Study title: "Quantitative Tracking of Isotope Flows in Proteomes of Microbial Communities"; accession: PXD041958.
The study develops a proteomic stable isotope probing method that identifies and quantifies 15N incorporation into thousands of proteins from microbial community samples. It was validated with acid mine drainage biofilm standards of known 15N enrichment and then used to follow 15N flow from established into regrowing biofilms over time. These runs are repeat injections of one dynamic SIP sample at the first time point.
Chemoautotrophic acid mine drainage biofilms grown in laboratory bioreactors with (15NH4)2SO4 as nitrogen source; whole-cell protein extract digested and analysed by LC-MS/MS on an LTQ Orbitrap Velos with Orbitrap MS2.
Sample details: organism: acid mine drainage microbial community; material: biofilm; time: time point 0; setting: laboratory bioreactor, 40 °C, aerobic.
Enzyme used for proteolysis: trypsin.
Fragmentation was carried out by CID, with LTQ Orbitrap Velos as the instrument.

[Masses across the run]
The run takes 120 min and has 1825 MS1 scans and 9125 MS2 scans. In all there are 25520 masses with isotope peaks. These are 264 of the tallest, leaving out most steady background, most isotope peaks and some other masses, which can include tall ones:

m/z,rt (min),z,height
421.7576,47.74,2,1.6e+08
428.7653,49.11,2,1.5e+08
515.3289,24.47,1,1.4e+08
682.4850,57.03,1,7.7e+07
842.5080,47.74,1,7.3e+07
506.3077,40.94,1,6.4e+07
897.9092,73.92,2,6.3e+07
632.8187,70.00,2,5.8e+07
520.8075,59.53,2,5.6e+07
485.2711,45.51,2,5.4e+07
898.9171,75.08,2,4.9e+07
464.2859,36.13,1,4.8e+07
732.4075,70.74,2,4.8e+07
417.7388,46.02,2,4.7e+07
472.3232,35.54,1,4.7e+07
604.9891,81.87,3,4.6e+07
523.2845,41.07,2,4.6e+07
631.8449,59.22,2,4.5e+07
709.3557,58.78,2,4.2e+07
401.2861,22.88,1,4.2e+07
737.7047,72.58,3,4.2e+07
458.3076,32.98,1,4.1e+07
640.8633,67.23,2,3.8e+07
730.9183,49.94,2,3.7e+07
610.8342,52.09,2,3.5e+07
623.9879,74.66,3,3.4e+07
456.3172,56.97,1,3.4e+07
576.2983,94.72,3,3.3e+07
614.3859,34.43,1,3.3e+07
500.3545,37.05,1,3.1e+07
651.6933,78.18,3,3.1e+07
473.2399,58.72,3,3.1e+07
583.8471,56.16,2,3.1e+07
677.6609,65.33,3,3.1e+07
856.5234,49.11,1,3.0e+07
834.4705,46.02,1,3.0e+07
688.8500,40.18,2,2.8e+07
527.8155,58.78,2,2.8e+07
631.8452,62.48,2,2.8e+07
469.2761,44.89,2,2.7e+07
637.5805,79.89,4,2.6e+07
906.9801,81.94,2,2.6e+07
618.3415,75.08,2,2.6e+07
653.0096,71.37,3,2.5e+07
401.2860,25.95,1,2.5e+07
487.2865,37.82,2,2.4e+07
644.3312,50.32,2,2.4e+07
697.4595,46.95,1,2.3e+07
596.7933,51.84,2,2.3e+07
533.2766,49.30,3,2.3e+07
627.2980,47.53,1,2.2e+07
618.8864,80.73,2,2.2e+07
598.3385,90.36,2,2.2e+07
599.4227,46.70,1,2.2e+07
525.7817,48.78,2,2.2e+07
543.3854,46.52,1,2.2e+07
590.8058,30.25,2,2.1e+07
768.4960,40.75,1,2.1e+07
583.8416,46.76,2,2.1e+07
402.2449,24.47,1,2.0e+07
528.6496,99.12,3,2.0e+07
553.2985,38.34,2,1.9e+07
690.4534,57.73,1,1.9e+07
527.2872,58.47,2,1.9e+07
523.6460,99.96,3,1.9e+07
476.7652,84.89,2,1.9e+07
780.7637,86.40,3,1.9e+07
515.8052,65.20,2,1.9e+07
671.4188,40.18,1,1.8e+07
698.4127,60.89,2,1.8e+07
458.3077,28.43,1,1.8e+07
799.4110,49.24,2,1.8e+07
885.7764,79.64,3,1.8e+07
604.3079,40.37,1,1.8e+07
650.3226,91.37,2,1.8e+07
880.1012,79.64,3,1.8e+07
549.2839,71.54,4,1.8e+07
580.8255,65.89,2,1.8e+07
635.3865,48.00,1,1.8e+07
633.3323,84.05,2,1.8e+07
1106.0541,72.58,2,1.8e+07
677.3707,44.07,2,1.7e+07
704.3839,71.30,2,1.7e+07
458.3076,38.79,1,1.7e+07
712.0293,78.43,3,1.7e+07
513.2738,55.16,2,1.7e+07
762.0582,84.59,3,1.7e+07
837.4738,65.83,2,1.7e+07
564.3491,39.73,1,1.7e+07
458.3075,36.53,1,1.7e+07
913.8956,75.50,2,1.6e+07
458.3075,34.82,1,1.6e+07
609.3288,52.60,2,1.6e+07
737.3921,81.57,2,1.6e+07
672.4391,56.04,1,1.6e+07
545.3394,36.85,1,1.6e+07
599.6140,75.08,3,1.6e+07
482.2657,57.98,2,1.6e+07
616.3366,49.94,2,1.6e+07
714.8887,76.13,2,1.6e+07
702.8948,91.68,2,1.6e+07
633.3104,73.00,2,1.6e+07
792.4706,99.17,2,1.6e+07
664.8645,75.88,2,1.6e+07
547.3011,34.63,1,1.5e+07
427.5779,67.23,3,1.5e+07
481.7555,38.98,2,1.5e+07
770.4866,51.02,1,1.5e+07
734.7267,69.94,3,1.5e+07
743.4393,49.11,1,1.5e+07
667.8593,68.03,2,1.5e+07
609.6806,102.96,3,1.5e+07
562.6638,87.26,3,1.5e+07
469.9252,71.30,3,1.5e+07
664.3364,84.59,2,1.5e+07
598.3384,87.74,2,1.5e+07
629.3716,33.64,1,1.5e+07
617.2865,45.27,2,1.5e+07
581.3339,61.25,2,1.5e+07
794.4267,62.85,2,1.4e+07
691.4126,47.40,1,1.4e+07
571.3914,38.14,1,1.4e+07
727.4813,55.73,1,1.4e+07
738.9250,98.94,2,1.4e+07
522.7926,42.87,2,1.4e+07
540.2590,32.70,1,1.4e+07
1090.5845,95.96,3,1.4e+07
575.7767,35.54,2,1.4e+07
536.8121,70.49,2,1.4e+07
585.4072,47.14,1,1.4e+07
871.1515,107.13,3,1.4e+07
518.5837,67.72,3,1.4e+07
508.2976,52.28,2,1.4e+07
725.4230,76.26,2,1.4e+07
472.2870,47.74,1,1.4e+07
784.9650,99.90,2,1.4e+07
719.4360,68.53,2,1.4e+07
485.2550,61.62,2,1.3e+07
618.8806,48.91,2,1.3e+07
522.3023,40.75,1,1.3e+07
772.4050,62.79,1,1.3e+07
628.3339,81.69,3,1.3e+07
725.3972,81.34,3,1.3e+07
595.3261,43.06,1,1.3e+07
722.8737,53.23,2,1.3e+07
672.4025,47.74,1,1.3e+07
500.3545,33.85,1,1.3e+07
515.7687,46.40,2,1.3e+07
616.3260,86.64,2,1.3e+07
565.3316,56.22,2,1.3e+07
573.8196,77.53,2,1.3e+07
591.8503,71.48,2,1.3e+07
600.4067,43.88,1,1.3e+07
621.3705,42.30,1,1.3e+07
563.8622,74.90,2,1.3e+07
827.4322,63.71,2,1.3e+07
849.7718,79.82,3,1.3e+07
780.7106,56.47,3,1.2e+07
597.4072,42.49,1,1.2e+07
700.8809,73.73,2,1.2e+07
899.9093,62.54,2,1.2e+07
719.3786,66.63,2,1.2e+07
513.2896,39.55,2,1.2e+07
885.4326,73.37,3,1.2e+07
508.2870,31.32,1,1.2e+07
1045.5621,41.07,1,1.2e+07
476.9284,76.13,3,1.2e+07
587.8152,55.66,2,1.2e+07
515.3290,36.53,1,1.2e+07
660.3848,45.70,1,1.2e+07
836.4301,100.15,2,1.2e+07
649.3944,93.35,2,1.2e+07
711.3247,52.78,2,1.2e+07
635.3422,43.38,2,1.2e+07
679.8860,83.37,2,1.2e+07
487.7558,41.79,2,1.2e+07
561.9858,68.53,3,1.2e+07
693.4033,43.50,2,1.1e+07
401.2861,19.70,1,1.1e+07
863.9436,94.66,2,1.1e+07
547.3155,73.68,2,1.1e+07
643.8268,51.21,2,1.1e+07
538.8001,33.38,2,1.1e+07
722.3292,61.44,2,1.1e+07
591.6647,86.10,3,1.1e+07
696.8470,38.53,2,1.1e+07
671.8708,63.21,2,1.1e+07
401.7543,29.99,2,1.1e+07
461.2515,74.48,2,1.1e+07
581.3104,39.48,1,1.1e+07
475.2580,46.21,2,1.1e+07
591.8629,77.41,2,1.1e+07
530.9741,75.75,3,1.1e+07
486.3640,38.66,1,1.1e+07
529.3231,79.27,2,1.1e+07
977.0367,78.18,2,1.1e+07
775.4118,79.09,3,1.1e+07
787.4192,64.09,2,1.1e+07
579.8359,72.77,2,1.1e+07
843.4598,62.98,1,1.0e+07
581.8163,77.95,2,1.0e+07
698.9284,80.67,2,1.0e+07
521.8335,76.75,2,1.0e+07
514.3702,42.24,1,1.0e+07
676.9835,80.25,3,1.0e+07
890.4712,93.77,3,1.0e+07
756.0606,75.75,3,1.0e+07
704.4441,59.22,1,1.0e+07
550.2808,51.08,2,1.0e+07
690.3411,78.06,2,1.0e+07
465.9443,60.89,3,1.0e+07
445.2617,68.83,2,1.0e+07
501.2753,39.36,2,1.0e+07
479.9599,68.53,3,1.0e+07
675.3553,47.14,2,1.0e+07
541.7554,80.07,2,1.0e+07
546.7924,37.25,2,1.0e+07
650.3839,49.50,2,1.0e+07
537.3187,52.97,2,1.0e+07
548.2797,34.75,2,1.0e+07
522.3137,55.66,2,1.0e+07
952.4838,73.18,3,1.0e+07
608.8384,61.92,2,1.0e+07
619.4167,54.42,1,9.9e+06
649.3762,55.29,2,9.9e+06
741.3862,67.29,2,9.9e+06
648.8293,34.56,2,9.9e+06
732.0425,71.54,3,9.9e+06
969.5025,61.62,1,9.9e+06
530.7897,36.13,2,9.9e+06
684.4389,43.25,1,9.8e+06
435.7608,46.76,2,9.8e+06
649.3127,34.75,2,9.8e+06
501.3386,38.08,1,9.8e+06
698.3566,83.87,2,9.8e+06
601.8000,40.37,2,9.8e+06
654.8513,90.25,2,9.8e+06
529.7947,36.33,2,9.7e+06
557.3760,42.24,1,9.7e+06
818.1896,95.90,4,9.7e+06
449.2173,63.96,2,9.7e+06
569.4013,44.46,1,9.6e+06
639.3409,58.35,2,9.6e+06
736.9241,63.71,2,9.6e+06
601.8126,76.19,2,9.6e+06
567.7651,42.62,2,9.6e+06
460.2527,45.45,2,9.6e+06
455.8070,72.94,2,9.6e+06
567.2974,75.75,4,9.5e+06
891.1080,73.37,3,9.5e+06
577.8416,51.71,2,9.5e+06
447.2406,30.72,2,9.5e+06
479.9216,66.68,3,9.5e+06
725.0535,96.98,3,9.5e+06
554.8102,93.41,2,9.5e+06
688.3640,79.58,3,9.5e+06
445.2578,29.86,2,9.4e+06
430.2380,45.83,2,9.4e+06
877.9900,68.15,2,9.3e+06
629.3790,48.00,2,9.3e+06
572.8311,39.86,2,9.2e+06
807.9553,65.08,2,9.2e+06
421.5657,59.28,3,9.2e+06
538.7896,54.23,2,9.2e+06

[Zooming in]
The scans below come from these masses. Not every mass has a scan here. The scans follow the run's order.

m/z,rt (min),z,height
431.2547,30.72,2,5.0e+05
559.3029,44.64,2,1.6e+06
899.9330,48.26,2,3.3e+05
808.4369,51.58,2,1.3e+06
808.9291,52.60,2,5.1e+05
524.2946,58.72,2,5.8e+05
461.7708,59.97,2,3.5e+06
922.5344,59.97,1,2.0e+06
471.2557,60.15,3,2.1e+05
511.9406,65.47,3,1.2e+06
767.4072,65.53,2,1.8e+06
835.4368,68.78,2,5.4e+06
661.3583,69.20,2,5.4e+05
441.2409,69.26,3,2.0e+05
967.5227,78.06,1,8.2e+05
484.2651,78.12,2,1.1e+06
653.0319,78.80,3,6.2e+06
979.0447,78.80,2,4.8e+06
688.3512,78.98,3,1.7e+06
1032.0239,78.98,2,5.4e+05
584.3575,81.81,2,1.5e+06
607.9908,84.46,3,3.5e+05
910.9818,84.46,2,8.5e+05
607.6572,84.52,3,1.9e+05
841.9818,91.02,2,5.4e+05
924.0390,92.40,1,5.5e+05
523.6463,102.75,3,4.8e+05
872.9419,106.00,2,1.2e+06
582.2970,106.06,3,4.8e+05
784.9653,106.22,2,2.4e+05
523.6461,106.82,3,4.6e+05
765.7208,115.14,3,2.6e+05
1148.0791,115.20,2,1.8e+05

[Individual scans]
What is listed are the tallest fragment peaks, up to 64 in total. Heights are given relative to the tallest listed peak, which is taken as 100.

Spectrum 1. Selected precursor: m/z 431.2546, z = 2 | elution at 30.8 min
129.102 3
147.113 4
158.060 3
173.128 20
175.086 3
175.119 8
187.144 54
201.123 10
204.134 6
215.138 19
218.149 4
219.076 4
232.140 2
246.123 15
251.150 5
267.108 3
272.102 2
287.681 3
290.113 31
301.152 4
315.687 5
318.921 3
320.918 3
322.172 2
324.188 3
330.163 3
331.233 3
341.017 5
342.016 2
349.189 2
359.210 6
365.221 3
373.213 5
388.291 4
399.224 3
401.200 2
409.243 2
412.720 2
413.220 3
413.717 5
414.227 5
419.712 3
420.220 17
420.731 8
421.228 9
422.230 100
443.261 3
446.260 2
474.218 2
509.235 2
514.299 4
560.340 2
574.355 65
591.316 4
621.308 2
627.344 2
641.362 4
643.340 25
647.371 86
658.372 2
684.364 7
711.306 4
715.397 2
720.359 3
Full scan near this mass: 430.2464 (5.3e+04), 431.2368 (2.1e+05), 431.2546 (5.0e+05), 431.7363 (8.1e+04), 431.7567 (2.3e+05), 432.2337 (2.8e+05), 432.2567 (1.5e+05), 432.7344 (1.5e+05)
Assignments: no assignments
Candidate: none found

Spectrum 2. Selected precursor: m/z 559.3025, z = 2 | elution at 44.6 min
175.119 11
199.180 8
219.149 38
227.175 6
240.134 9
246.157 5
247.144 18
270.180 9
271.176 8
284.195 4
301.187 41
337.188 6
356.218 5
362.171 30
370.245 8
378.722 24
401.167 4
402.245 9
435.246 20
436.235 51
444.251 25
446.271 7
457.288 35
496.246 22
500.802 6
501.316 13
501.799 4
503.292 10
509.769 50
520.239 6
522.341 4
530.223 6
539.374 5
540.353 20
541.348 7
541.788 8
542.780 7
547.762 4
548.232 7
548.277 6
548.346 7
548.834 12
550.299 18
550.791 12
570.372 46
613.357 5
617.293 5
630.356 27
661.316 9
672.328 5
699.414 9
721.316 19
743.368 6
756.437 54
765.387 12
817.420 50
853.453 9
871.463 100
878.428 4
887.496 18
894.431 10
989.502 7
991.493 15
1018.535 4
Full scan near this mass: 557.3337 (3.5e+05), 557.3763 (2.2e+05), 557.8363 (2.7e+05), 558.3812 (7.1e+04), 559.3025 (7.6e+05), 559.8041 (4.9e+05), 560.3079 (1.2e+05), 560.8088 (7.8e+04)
Assignments: 301.19 is y3 +PGK; 457.29 is y4 +R; 570.37 is y5 +I; 699.41 is y6 +E; 756.44 is y7 +G; 378.72 is y7 2+; 871.46 is y8 +D; 436.24 is y8 2+; 1018.54 is y9 +F; 509.77 is y9 2+; 247.14 is b2 +VF; 362.17 is b3 +D; 548.23 is b5 +GE; 661.32 is b6 +I; 817.42 is b7 +R; 853.45 is y8-H2O; 530.22 is b5-H2O; 219.15 is a2; 520.24 is a5; 550.30 is precursor-H2O 2+; 550.79 is precursor-NH3 2+
Candidate: VFDGEIRPGK, probability 0.99

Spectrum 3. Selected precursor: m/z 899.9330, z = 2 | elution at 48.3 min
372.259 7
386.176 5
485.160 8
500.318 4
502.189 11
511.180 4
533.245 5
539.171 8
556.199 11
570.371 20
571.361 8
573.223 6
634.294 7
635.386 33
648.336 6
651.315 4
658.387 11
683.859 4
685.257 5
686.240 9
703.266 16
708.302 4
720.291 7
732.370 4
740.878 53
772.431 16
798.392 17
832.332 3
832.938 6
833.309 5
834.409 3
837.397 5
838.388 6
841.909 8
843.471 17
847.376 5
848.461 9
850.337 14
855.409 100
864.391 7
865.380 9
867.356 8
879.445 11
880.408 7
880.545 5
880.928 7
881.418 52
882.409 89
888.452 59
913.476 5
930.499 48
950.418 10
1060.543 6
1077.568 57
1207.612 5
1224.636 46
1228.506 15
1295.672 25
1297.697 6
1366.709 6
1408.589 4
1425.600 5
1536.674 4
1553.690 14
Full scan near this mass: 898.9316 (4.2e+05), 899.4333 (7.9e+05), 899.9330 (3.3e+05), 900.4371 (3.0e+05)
Assignments: 372.26 is y3 +KPK; 500.32 is y4 +Q; 571.36 is y5 +A; 658.39 is y6 +S; 772.43 is y7 +N; 843.47 is y8 +A; 930.50 is y9 +S; 1077.57 is y10 +F; 1224.64 is y11 +F; 1295.67 is y12 +A; 648.34 is y12 2+; 1366.71 is y13 +A; 683.86 is y13 2+; 740.88 is y14 2+ +N; 798.39 is y15 2+ +D; 841.91 is y16 2+ +S; 502.19 is b5; 573.22 is b6 +A; 720.29 is b7 +F; 867.36 is b8 +F; 1425.60 is b14; 1553.69 is b15 +K; 913.48 is y9-NH3; 1060.54 is y10-NH3; 1207.61 is y11-NH3; 732.37 is y14-NH3 2+; 485.16 is b5-NH3; 556.20 is b6-NH3; 703.27 is b7-NH3; 850.34 is b8-NH3; 1536.67 is b15-NH3
Candidate: NSDNAAFFSANSAQKPK as its M+2 isotope, probability 0.99

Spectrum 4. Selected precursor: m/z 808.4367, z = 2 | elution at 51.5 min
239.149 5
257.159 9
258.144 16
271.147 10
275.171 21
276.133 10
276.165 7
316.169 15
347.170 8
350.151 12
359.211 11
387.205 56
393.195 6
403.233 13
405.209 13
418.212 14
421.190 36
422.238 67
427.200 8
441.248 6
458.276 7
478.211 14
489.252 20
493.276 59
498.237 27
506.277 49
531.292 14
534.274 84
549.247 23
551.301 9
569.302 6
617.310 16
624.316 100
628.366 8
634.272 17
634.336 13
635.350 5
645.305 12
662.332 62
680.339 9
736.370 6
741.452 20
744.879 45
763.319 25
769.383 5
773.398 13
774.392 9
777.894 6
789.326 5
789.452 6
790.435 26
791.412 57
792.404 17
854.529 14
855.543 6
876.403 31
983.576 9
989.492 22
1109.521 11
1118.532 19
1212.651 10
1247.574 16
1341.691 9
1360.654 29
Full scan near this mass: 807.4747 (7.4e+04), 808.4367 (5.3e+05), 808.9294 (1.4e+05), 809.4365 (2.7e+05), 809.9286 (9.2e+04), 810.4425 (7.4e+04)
Assignments: 276.17 is y2 +TR; 405.21 is y3 +E; 634.27 is y5 +ND; 763.32 is y6 +Q(+0.98); 876.40 is y7 +I; 989.49 is y8 +I; 1118.53 is y9 +E; 680.34 is y11 2+ +LQ; 387.21 is y3-H2O; 662.33 is b11-NH3 2+
Candidate: KKLQEIIQ(+0.98)NDETR, probability 0.95

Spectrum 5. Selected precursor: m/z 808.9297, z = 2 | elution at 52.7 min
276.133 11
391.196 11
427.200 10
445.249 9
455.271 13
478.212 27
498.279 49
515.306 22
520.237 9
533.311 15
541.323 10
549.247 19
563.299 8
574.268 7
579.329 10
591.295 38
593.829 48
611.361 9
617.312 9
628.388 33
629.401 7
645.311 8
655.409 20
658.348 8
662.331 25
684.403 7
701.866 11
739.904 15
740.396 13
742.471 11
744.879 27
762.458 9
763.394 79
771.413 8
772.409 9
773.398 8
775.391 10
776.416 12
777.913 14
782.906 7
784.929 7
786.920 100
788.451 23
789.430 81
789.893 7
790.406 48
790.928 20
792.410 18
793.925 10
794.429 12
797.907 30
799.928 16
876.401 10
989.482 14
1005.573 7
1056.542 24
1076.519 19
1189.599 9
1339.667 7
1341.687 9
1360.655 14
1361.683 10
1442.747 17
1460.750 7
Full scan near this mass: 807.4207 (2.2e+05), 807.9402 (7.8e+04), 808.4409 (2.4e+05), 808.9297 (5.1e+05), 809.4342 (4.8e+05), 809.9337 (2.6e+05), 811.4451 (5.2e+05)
Assignments: 520.24 is y4; 876.40 is y7 +IQ(+0.98)N; 989.48 is y8 +I; 1360.66 is y11 +LQ(+0.98)E; 744.88 is y12 2+ +K; 1341.69 is b11; 1442.75 is b12 +T; 662.33 is b11-H2O 2+; 799.93 is precursor-H2O 2+
Candidate: KKLQ(+0.98)EIIQ(+0.98)NDETR, probability 0.30; else KKLQ(+0.98)EIIQN(+0.98)DETR, probability 0.10; else VRDITRAM(+15.99)EEKPR, probability 0.05

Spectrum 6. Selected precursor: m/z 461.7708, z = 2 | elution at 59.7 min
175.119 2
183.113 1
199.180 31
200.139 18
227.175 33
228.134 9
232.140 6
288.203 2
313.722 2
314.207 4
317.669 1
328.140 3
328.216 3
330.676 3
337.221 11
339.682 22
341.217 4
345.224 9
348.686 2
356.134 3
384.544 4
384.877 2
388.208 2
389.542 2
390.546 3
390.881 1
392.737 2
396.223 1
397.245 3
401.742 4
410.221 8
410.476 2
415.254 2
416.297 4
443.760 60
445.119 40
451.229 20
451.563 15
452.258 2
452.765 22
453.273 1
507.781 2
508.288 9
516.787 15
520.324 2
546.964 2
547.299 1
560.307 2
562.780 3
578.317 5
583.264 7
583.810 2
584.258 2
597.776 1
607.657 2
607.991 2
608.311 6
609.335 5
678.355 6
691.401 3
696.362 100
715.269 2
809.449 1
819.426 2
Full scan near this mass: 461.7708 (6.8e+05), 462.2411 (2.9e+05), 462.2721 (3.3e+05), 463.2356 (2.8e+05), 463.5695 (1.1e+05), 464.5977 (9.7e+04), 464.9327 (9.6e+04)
Assignments: 175.12 is y1 +R; 232.14 is y2 +G; 345.22 is y3 +L; 508.29 is y4 +Y; 609.34 is y5 +T; 696.36 is y6 +S; 348.69 is y6 2+; 809.45 is y7 +L; 227.18 is b2 +LL; 314.21 is b3 +S; 415.25 is b4 +T; 578.32 is b5 +Y; 691.40 is b6 +L; 678.36 is y6-H2O; 339.68 is y6-H2O 2+; 396.22 is y7-H2O 2+; 397.25 is b4-H2O; 560.31 is b5-H2O; 199.18 is a2; 452.77 is precursor-H2O 2+
Candidate: LLSTYLGR, probability 0.99

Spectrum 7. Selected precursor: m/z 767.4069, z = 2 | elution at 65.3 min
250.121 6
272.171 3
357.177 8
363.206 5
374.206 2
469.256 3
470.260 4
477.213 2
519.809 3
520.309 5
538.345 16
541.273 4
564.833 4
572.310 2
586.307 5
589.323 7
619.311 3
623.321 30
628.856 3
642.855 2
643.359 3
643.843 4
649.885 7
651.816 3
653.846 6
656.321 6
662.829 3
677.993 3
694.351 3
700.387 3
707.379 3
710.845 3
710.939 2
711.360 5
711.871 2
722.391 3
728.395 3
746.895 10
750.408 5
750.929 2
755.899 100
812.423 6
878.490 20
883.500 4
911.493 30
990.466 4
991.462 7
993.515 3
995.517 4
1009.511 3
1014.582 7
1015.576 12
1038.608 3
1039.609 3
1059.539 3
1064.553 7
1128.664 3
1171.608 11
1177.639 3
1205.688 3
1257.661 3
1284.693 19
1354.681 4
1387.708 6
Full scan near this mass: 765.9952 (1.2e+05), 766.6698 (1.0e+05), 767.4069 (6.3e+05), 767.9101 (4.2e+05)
Assignments: 250.12 is y2 +CK; 363.21 is y3 +I; 623.32 is y5 +PY; 722.39 is y6 +V; 878.49 is y7 +R; 993.52 is y8 +D; 1064.55 is y9 +A; 1177.64 is y10 +I; 589.32 is y10 2+; 653.85 is y11 2+ +E; 357.18 is b3 +INE; 470.26 is b4 +I; 656.32 is b6 +AD; 812.42 is b7 +R; 911.49 is b8 +V; 1171.61 is b10 +PY; 586.31 is b10 2+; 1284.69 is b11 +I; 642.86 is b11 2+; 1387.71 is b12 +C; 694.35 is b12 2+; 883.50 is a8; 374.21 is int. PYI; 477.21 is int. PYIC; 643.36 is b11 2+ isotope
Candidate: INEIADRVPYICK, probability 0.95

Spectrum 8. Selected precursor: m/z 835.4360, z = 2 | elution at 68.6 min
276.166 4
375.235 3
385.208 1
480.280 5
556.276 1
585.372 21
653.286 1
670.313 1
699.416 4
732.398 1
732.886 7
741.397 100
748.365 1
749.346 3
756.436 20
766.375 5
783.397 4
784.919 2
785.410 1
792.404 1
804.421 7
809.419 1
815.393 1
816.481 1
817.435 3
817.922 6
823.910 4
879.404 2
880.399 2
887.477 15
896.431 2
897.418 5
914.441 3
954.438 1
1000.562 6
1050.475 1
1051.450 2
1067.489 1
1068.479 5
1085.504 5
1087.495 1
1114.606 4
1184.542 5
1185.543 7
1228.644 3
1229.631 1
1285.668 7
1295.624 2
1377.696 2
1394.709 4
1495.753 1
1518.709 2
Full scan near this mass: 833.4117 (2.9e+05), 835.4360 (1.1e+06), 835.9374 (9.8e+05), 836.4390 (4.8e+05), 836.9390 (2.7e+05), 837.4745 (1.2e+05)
Assignments: 276.17 is y2 +TR; 375.24 is y3 +V; 585.37 is y5 +PL; 699.42 is y6 +N; 756.44 is y7 +G; 887.48 is y8 +M; 1000.56 is y9 +L; 1114.61 is y10 +N; 1228.64 is y11 +N; 1285.67 is y12 +G; 741.40 is y14 2+ +PV; 784.92 is y15 2+ +S; 385.21 is b4; 556.28 is b6 +GN; 670.31 is b7 +N; 783.40 is b8 +L; 914.44 is b9 +M; 1085.50 is b11 +GN; 1394.71 is b14 +PLV; 1495.75 is b15 +T; 732.40 is y14-H2O 2+; 732.89 is y14-NH3 2+; 653.29 is b7-NH3; 766.38 is b8-NH3; 896.43 is b9-H2O; 897.42 is b9-NH3; 954.44 is b10-NH3; 1067.49 is b11-H2O; 1068.48 is b11-NH3
Candidate: TSPVGNNLMGNPLVTR, probability 0.99

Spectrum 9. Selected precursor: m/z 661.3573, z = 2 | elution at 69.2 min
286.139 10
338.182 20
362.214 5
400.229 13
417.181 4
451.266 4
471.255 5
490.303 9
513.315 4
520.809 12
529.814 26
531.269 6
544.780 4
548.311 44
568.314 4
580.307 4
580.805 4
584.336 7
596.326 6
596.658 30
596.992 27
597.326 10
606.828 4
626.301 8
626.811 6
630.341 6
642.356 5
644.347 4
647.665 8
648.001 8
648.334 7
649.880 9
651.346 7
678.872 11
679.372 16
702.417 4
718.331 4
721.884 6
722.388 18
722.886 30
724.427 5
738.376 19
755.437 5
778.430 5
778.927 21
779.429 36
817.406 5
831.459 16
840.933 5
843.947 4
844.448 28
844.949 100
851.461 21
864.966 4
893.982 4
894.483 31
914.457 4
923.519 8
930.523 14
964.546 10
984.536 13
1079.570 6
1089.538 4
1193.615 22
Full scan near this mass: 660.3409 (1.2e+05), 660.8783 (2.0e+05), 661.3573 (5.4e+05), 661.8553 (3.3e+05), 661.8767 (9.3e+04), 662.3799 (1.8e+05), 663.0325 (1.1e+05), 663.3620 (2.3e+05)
Assignments: 338.18 is y2 +YR; 580.31 is y4 +LE; 651.35 is y5 +A; 738.38 is y6 +S; 851.46 is y7 +I; 964.55 is y8 +I; 1079.57 is y9 +D; 1193.62 is y10 +N; 471.26 is b4; 584.34 is b5 +I; 984.54 is b9
Candidate: KNDIISALEYR, probability 0.99

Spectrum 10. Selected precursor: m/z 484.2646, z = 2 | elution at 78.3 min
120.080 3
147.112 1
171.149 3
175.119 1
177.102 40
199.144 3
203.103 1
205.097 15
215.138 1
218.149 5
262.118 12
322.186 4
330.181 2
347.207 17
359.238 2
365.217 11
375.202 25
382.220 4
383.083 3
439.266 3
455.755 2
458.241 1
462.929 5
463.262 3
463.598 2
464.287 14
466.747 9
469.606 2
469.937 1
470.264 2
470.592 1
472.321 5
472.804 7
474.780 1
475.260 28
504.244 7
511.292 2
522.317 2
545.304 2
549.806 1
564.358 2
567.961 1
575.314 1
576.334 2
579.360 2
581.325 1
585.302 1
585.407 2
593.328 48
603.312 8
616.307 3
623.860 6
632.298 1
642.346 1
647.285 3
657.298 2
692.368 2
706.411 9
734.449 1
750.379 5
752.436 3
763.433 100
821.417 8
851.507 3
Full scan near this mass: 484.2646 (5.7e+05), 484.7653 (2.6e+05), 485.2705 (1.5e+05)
Assignments: 147.11 is y1 +K; 218.15 is y2 +A; 365.22 is y3 +F; 464.29 is y4 +V; 593.33 is y5 +E; 706.41 is y6 +L; 763.43 is y7 +G; 382.22 is y7 2+; 455.76 is y8 2+ +F; 205.10 is b2 +GF; 262.12 is b3 +G; 375.20 is b4 +L; 504.24 is b5 +E; 603.31 is b6 +V; 750.38 is b7 +F; 821.42 is b8 +A; 347.21 is y3-H2O; 575.31 is y5-H2O; 585.30 is b6-H2O; 177.10 is a2; 475.26 is precursor-H2O 2+; 120.08 is Imm-F
Candidate: GFGLEVFAK, probability 0.99

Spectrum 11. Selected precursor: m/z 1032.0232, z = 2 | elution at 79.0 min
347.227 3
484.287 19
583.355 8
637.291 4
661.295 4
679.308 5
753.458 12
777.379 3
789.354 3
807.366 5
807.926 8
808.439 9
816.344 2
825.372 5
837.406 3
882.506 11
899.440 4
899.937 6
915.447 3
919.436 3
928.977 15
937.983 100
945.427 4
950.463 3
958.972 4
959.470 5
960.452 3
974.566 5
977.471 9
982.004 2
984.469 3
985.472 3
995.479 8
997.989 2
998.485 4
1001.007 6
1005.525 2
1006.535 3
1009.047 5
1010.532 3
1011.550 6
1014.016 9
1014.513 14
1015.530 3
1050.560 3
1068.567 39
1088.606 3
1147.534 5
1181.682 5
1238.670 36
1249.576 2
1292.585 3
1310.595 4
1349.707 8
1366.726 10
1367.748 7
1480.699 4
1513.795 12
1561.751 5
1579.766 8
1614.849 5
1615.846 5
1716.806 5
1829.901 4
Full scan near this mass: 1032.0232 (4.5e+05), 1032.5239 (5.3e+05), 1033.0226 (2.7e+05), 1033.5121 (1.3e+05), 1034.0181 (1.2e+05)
Assignments: 347.23 is y3 +LSK; 484.29 is y4 +H; 583.36 is y5 +V; 753.46 is y7 +GL; 882.51 is y8 +E; 1011.55 is y9 +E; 1068.57 is y10 +G; 1238.67 is y12 +GL; 1366.73 is y13 +Q; 1513.80 is y14 +F; 1614.85 is y15 +T; 807.93 is y15 2+; 937.98 is y17 2+ +PY; 825.37 is b7; 995.48 is b9 +GL; 1310.60 is b12 +GEE; 1480.70 is b14 +GL; 1579.77 is b15 +V; 1716.81 is b16 +H; 1829.90 is b17 +L; 915.45 is b17 2+; 958.97 is b18 2+ +S; 1050.56 is y10-H2O; 1349.71 is y13-NH3; 928.98 is y17-H2O 2+; 679.31 is b6-H2O; 807.37 is b7-H2O; 977.47 is b9-H2O; 1292.59 is b12-H2O; 1561.75 is b15-H2O; 950.46 is b18-NH3 2+; 959.47 is b18 2+ isotope; 1615.85 is y15 isotope
Candidate: TSPYTFQGLGEEGLVHLSK, probability 0.99

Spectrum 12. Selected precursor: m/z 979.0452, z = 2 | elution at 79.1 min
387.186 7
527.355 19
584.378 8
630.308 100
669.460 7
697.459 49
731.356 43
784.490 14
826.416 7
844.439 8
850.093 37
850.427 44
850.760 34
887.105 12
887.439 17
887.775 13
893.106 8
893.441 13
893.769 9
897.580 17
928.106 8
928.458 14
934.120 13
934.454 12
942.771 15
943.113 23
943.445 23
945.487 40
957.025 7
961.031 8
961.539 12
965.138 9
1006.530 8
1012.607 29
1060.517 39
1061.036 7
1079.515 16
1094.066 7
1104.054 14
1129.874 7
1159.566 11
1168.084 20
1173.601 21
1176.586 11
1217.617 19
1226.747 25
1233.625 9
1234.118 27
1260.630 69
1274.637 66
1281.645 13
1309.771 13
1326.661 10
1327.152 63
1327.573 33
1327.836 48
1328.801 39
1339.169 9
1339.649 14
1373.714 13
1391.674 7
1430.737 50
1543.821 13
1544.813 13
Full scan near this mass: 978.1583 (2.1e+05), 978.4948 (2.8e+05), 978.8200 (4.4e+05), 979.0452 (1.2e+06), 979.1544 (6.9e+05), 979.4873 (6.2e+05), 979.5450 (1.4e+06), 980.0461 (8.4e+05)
Assignments: 630.31 is y5; 731.36 is y6 +T; 844.44 is y7 +L; 945.49 is y8 +T; 1060.52 is y9 +D; 1173.60 is y10 +I; 1260.63 is y11 +S; 1373.71 is y12 +I; 1430.74 is y13 +G; 1543.82 is y14 +L; 527.36 is b5; 584.38 is b6 +G; 697.46 is b7 +I; 784.49 is b8 +S; 897.58 is b9 +I; 1012.61 is b10 +D; 1226.75 is b12 +TL; 387.19 is y3-NH3; 928.46 is y8-NH3; 1309.77 is b13-H2O; 1544.81 is y14 isotope
Candidate: KLTALGISIDTLTPEQEK, probability 0.99

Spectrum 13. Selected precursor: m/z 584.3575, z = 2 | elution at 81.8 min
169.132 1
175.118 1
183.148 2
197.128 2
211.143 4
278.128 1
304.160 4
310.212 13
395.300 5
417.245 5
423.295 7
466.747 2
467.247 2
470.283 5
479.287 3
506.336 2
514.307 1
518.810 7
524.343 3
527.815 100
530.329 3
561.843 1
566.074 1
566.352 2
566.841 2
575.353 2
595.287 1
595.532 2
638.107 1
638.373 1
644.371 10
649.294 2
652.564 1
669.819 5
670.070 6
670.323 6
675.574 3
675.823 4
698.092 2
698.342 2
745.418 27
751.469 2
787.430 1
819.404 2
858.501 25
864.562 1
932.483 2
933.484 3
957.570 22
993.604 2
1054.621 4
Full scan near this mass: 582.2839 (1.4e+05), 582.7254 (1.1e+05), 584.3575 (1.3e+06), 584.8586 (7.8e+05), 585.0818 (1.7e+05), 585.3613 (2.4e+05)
Assignments: 175.12 is y1 +R; 304.16 is y2 +Q(+0.98); 417.25 is y3 +I; 530.33 is y4 +L; 644.37 is y5 +N; 745.42 is y6 +T; 858.50 is y7 +L; 957.57 is y8 +V; 479.29 is y8 2+; 1054.62 is y9 +P; 527.82 is y9 2+; 211.14 is b2 +IP; 310.21 is b3 +V; 423.30 is b4 +L; 524.34 is b5 +T; 751.47 is b7 +NL; 993.60 is b9 +IQ(+0.98); 470.28 is y8-H2O 2+; 518.81 is y9-H2O 2+; 506.34 is b5-H2O; 183.15 is a2; 395.30 is a4; 575.35 is precursor-H2O 2+; 169.13 is int. PV-CO; 197.13 is int. PV
Candidate: IPVLTNLIQ(+0.98)R, probability 0.99

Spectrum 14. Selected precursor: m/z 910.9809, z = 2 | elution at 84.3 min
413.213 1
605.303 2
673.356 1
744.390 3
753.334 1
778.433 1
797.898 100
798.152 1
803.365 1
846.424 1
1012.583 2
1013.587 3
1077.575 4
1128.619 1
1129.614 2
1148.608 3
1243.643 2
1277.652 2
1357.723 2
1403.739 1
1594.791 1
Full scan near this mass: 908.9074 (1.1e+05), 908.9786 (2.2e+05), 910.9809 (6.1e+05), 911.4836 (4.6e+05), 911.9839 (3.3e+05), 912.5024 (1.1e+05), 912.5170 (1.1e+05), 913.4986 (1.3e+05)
Assignments: 605.30 is y5; 1077.58 is y9; 1148.61 is y10 +A; 1277.65 is y11 +E; 1594.79 is y14 +PGY; 797.90 is y14 2+; 673.36 is b6; 744.39 is b7 +A
Candidate: LIPGYEAPVYISWANK, probability 0.90

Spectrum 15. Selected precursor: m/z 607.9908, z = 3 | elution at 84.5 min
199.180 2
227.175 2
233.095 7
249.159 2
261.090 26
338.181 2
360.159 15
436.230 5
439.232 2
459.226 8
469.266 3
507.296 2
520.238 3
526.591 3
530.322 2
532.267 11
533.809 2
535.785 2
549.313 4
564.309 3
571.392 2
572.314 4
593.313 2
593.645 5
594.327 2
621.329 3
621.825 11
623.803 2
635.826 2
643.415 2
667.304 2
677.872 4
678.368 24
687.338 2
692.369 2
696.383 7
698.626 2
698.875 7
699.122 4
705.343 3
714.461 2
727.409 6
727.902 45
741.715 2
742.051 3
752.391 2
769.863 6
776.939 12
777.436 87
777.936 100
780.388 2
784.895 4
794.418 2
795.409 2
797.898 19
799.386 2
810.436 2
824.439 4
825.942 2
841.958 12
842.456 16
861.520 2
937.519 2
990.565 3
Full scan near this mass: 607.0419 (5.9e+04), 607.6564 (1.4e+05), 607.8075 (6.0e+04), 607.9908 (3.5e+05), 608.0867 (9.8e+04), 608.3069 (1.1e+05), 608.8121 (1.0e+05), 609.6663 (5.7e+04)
Assignments: no assignments
Candidate: unknown

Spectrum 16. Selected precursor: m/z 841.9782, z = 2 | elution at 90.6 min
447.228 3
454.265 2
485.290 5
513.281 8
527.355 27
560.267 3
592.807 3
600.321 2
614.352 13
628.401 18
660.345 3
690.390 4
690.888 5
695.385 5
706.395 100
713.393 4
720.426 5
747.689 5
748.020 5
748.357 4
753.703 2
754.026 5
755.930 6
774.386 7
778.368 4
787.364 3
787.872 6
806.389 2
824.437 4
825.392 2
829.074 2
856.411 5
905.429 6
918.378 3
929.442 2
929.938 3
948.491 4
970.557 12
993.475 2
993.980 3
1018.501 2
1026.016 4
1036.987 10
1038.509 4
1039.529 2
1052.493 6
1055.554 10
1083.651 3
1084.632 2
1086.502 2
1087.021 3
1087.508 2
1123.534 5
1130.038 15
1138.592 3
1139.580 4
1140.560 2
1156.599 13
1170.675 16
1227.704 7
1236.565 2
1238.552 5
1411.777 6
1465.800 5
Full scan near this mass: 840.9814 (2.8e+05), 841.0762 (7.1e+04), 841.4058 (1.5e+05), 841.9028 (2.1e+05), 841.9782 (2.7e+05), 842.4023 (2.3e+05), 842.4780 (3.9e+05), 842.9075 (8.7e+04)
Assignments: 527.36 is y5; 628.40 is y6 +T; 970.56 is y9 +Q(+0.98)NV; 1083.65 is y10 +I; 1170.68 is y11 +S; 720.43 is y14 2+ +LGV; 513.28 is b5; 600.32 is b6 +S; 713.39 is b7 +I; 1055.55 is b10 +Q(+0.98)NV; 1156.60 is b11 +T; 1465.80 is b14 +PVI; 695.39 is b7-H2O; 824.44 is b8-H2O; 1038.51 is b10-NH3; 1138.59 is b11-H2O; 1139.58 is b11-NH3; 485.29 is a5
Candidate: GWLGVSIQ(+0.98)NVTPVIAK, probability 0.80; else GWLGVSIQN(+0.98)VTPVIAK, probability 0.05

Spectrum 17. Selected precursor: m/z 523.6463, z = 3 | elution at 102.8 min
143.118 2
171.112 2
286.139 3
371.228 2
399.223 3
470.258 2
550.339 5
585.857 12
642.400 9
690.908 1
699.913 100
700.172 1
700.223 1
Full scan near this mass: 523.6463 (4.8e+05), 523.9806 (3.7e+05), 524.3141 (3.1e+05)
Assignments: 550.34 is y10 2+; 585.86 is y11 2+ +A; 642.40 is y12 2+ +L; 699.91 is y13 2+ +D; 171.11 is b2 +GI; 286.14 is b3 +D; 399.22 is b4 +L; 470.26 is b5 +A; 371.23 is y6-H2O 2+; 690.91 is y13-H2O 2+; 143.12 is a2
Candidate: GIDLAVAAVIEELKK, probability 0.90

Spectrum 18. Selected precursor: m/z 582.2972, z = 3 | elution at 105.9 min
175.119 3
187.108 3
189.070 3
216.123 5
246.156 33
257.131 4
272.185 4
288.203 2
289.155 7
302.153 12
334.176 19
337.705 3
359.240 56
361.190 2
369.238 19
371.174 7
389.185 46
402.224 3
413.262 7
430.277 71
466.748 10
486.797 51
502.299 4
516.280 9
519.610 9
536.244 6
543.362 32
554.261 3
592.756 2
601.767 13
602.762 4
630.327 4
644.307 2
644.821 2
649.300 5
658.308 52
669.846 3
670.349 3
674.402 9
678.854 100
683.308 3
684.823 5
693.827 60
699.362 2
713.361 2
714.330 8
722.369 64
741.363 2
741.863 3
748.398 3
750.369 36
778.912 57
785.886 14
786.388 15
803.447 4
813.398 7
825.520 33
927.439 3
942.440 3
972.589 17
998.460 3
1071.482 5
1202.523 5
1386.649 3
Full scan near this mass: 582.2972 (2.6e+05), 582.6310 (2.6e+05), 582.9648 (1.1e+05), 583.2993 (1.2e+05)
Assignments: 175.12 is y1 +R; 246.16 is y2 +A; 359.24 is y3 +L; 430.28 is y4 +A; 543.36 is y5 +I; 272.19 is y5 2+; 674.40 is y6 +M; 337.71 is y6 2+; 803.45 is y7 +E; 402.22 is y7 2+; 466.75 is y8 2+ +Q(+0.98); 516.28 is y9 2+ +V; 630.33 is y11 2+ +PM; 678.85 is y12 2+ +P; 722.37 is y13 2+ +S; 778.91 is y14 2+ +L; 519.61 is y14 3+; 189.07 is b2 +GM; 302.15 is b3 +L; 389.19 is b4 +S; 714.33 is b7 +PPM; 813.40 is b8 +V; 942.44 is b9 +Q(+0.98); 1071.48 is b10 +E; 1202.52 is b11 +M; 1386.65 is b13 +IA; 669.85 is y12-H2O 2+; 713.36 is y13-H2O 2+; 371.17 is b4-H2O; 361.19 is a4; 554.26 is int. PPMVQ(+0.98); 683.31 is int. PPMVQ(+0.98)E; 670.35 is y12-H2O 2+ isotope
Candidate: GMLSPPMVQ(+0.98)EMIALAR, probability 0.99

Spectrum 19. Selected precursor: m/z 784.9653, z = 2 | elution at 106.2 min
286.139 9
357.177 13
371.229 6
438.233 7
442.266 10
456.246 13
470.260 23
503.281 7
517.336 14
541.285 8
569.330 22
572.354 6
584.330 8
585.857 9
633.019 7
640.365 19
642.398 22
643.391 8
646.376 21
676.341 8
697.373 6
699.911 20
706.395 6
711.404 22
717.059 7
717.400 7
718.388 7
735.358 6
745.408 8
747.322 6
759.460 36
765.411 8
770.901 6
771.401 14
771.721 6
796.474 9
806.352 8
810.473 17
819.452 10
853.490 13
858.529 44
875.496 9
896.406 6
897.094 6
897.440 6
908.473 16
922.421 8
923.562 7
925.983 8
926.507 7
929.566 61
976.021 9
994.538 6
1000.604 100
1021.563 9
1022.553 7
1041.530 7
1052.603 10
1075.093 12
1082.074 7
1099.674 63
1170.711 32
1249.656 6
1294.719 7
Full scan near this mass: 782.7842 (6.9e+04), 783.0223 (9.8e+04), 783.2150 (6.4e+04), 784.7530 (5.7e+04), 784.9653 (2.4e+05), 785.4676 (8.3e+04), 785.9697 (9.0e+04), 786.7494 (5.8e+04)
The same neutral mass as scan 17, at another charge, but 3 min later. The peaks in common include that scan's b3, b5, y11 2+, y12 2+ and y13 2+.
Assignments: 517.34 is y4; 646.38 is y5 +E; 759.46 is y6 +I; 858.53 is y7 +V; 929.57 is y8 +A; 1000.60 is y9 +A; 1099.67 is y10 +V; 1170.71 is y11 +A; 585.86 is y11 2+; 642.40 is y12 2+ +L; 699.91 is y13 2+ +D; 286.14 is b3 +GID; 470.26 is b5 +LA; 569.33 is b6 +V; 640.37 is b7 +A; 711.40 is b8 +A; 810.47 is b9 +V; 923.56 is b10 +I; 1052.60 is b11 +E; 1294.72 is b13 +EL; 442.27 is a5; 371.23 is int. ELK
Candidate: GIDLAVAAVIEELKK, probability 0.99

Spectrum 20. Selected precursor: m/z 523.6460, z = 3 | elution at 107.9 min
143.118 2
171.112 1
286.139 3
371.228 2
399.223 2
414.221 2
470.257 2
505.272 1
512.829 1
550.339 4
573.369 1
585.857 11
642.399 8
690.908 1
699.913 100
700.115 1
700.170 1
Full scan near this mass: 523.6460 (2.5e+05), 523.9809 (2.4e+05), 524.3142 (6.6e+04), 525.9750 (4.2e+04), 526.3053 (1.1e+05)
Same neutral mass as scan 19, at another charge, but 2 min later. The peaks in common include scan 19's b3, b5, y11 2+, y12 2+ and y13 2+.
Assignments: 550.34 is y10 2+; 585.86 is y11 2+ +A; 642.40 is y12 2+ +L; 699.91 is y13 2+ +D; 171.11 is b2 +GI; 286.14 is b3 +D; 399.22 is b4 +L; 470.26 is b5 +A; 371.23 is y6-H2O 2+; 690.91 is y13-H2O 2+; 143.12 is a2
Candidate: GIDLAVAAVIEELKK, probability 0.90

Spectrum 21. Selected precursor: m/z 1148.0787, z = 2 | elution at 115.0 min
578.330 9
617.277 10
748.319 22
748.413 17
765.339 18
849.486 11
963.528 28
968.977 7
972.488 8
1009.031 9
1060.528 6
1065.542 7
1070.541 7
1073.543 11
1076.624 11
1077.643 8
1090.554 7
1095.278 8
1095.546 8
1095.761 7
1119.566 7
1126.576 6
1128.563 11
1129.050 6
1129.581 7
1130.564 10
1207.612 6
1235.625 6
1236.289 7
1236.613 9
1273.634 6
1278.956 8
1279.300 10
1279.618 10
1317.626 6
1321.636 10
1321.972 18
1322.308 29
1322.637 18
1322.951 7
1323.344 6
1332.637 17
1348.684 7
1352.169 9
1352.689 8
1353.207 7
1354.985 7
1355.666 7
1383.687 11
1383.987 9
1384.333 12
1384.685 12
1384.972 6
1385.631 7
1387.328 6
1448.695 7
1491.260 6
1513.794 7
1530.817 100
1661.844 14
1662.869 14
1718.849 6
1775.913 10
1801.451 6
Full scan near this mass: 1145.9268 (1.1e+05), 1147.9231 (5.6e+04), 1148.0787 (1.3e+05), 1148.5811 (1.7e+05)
Assignments: 578.33 is y5; 849.49 is y8 +TGI; 963.53 is y9 +N; 1076.62 is y10 +I; 1530.82 is y14; 1661.84 is y15 +M; 1775.91 is y16 +N; 1009.03 is y19 2+ +GAL; 765.34 is b7; 1332.64 is b12; 1513.79 is y14-NH3; 1065.54 is y20-H2O 2+; 617.28 is b6-NH3; 748.32 is b7-NH3
Candidate: FMGALNMPDELINTGINIFGK, probability 0.90

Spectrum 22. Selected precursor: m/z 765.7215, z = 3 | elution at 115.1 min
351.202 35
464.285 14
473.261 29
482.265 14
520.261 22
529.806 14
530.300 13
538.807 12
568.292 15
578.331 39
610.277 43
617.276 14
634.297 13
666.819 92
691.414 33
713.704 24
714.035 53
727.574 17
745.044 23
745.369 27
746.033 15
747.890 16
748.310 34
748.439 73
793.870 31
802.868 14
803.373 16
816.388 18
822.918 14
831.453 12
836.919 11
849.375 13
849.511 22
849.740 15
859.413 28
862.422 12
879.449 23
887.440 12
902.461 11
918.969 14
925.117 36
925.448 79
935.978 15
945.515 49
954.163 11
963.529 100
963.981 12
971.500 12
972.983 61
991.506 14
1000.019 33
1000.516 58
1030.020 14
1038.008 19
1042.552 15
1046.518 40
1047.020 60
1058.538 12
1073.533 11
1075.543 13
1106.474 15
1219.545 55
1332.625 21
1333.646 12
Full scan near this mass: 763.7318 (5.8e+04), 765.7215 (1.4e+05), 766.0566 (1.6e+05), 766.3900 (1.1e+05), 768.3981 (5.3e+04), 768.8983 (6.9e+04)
The same neutral mass as scan 21, in a different charge state and at about the same time. Recurring here: scan 21's b12, y5 and y9.
Assignments: 351.20 is y3 +FGK; 464.29 is y4 +I; 578.33 is y5 +N; 691.41 is y6 +I; 748.44 is y7 +G; 963.53 is y9 +NT; 482.27 is y9 2+; 538.81 is y10 2+ +I; 520.26 is b5; 634.30 is b6 +N; 1106.47 is b10; 1219.55 is b11 +L; 1332.63 is b12 +I; 945.52 is y9-H2O; 473.26 is y9-H2O 2+; 529.81 is y10-H2O 2+; 530.30 is y10-NH3 2+; 822.92 is y15-NH3 2+; 879.45 is y16-H2O 2+; 935.98 is y17-H2O 2+; 971.50 is y18-H2O 2+; 1000.02 is y19-H2O 2+; 1000.52 is y19-NH3 2+; 617.28 is b6-NH3; 748.31 is b7-NH3; 568.29 is int. PDELI
Candidate: FMGALNMPDELINTGINIFGK, probability 0.99

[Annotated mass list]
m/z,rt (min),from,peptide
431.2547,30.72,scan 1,no label
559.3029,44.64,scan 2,VFDGEIRPGK
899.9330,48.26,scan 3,NSDNAAFFSANSAQKPK as its M+2 isotope
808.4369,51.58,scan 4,KKLQEIIQ(+0.98)NDETR
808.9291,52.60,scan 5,KKLQ(+0.98)EIIQ(+0.98)NDETR (only a guess)
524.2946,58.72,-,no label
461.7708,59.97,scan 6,LLSTYLGR
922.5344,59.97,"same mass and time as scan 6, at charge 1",LLSTYLGR
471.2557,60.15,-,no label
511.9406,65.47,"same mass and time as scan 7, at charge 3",INEIADRVPYICK
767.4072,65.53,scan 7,INEIADRVPYICK
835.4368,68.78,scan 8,TSPVGNNLMGNPLVTR
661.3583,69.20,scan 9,KNDIISALEYR
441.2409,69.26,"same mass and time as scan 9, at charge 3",KNDIISALEYR
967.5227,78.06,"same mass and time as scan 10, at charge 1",GFGLEVFAK
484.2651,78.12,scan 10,GFGLEVFAK
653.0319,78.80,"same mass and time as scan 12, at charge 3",KLTALGISIDTLTPEQEK
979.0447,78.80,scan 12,KLTALGISIDTLTPEQEK
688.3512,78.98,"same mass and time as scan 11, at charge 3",TSPYTFQGLGEEGLVHLSK
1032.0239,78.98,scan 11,TSPYTFQGLGEEGLVHLSK
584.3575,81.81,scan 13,IPVLTNLIQ(+0.98)R
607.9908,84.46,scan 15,no label
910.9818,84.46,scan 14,LIPGYEAPVYISWANK
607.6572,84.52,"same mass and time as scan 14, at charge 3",LIPGYEAPVYISWANK
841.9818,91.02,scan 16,GWLGVSIQ(+0.98)NVTPVIAK (site uncertain)
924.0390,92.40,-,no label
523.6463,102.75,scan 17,GIDLAVAAVIEELKK
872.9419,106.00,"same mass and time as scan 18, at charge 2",GMLSPPMVQ(+0.98)EMIALAR
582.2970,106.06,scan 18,GMLSPPMVQ(+0.98)EMIALAR
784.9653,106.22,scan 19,GIDLAVAAVIEELKK
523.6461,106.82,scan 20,GIDLAVAAVIEELKK
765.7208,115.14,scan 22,FMGALNMPDELINTGINIFGK
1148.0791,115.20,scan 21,FMGALNMPDELINTGINIFGK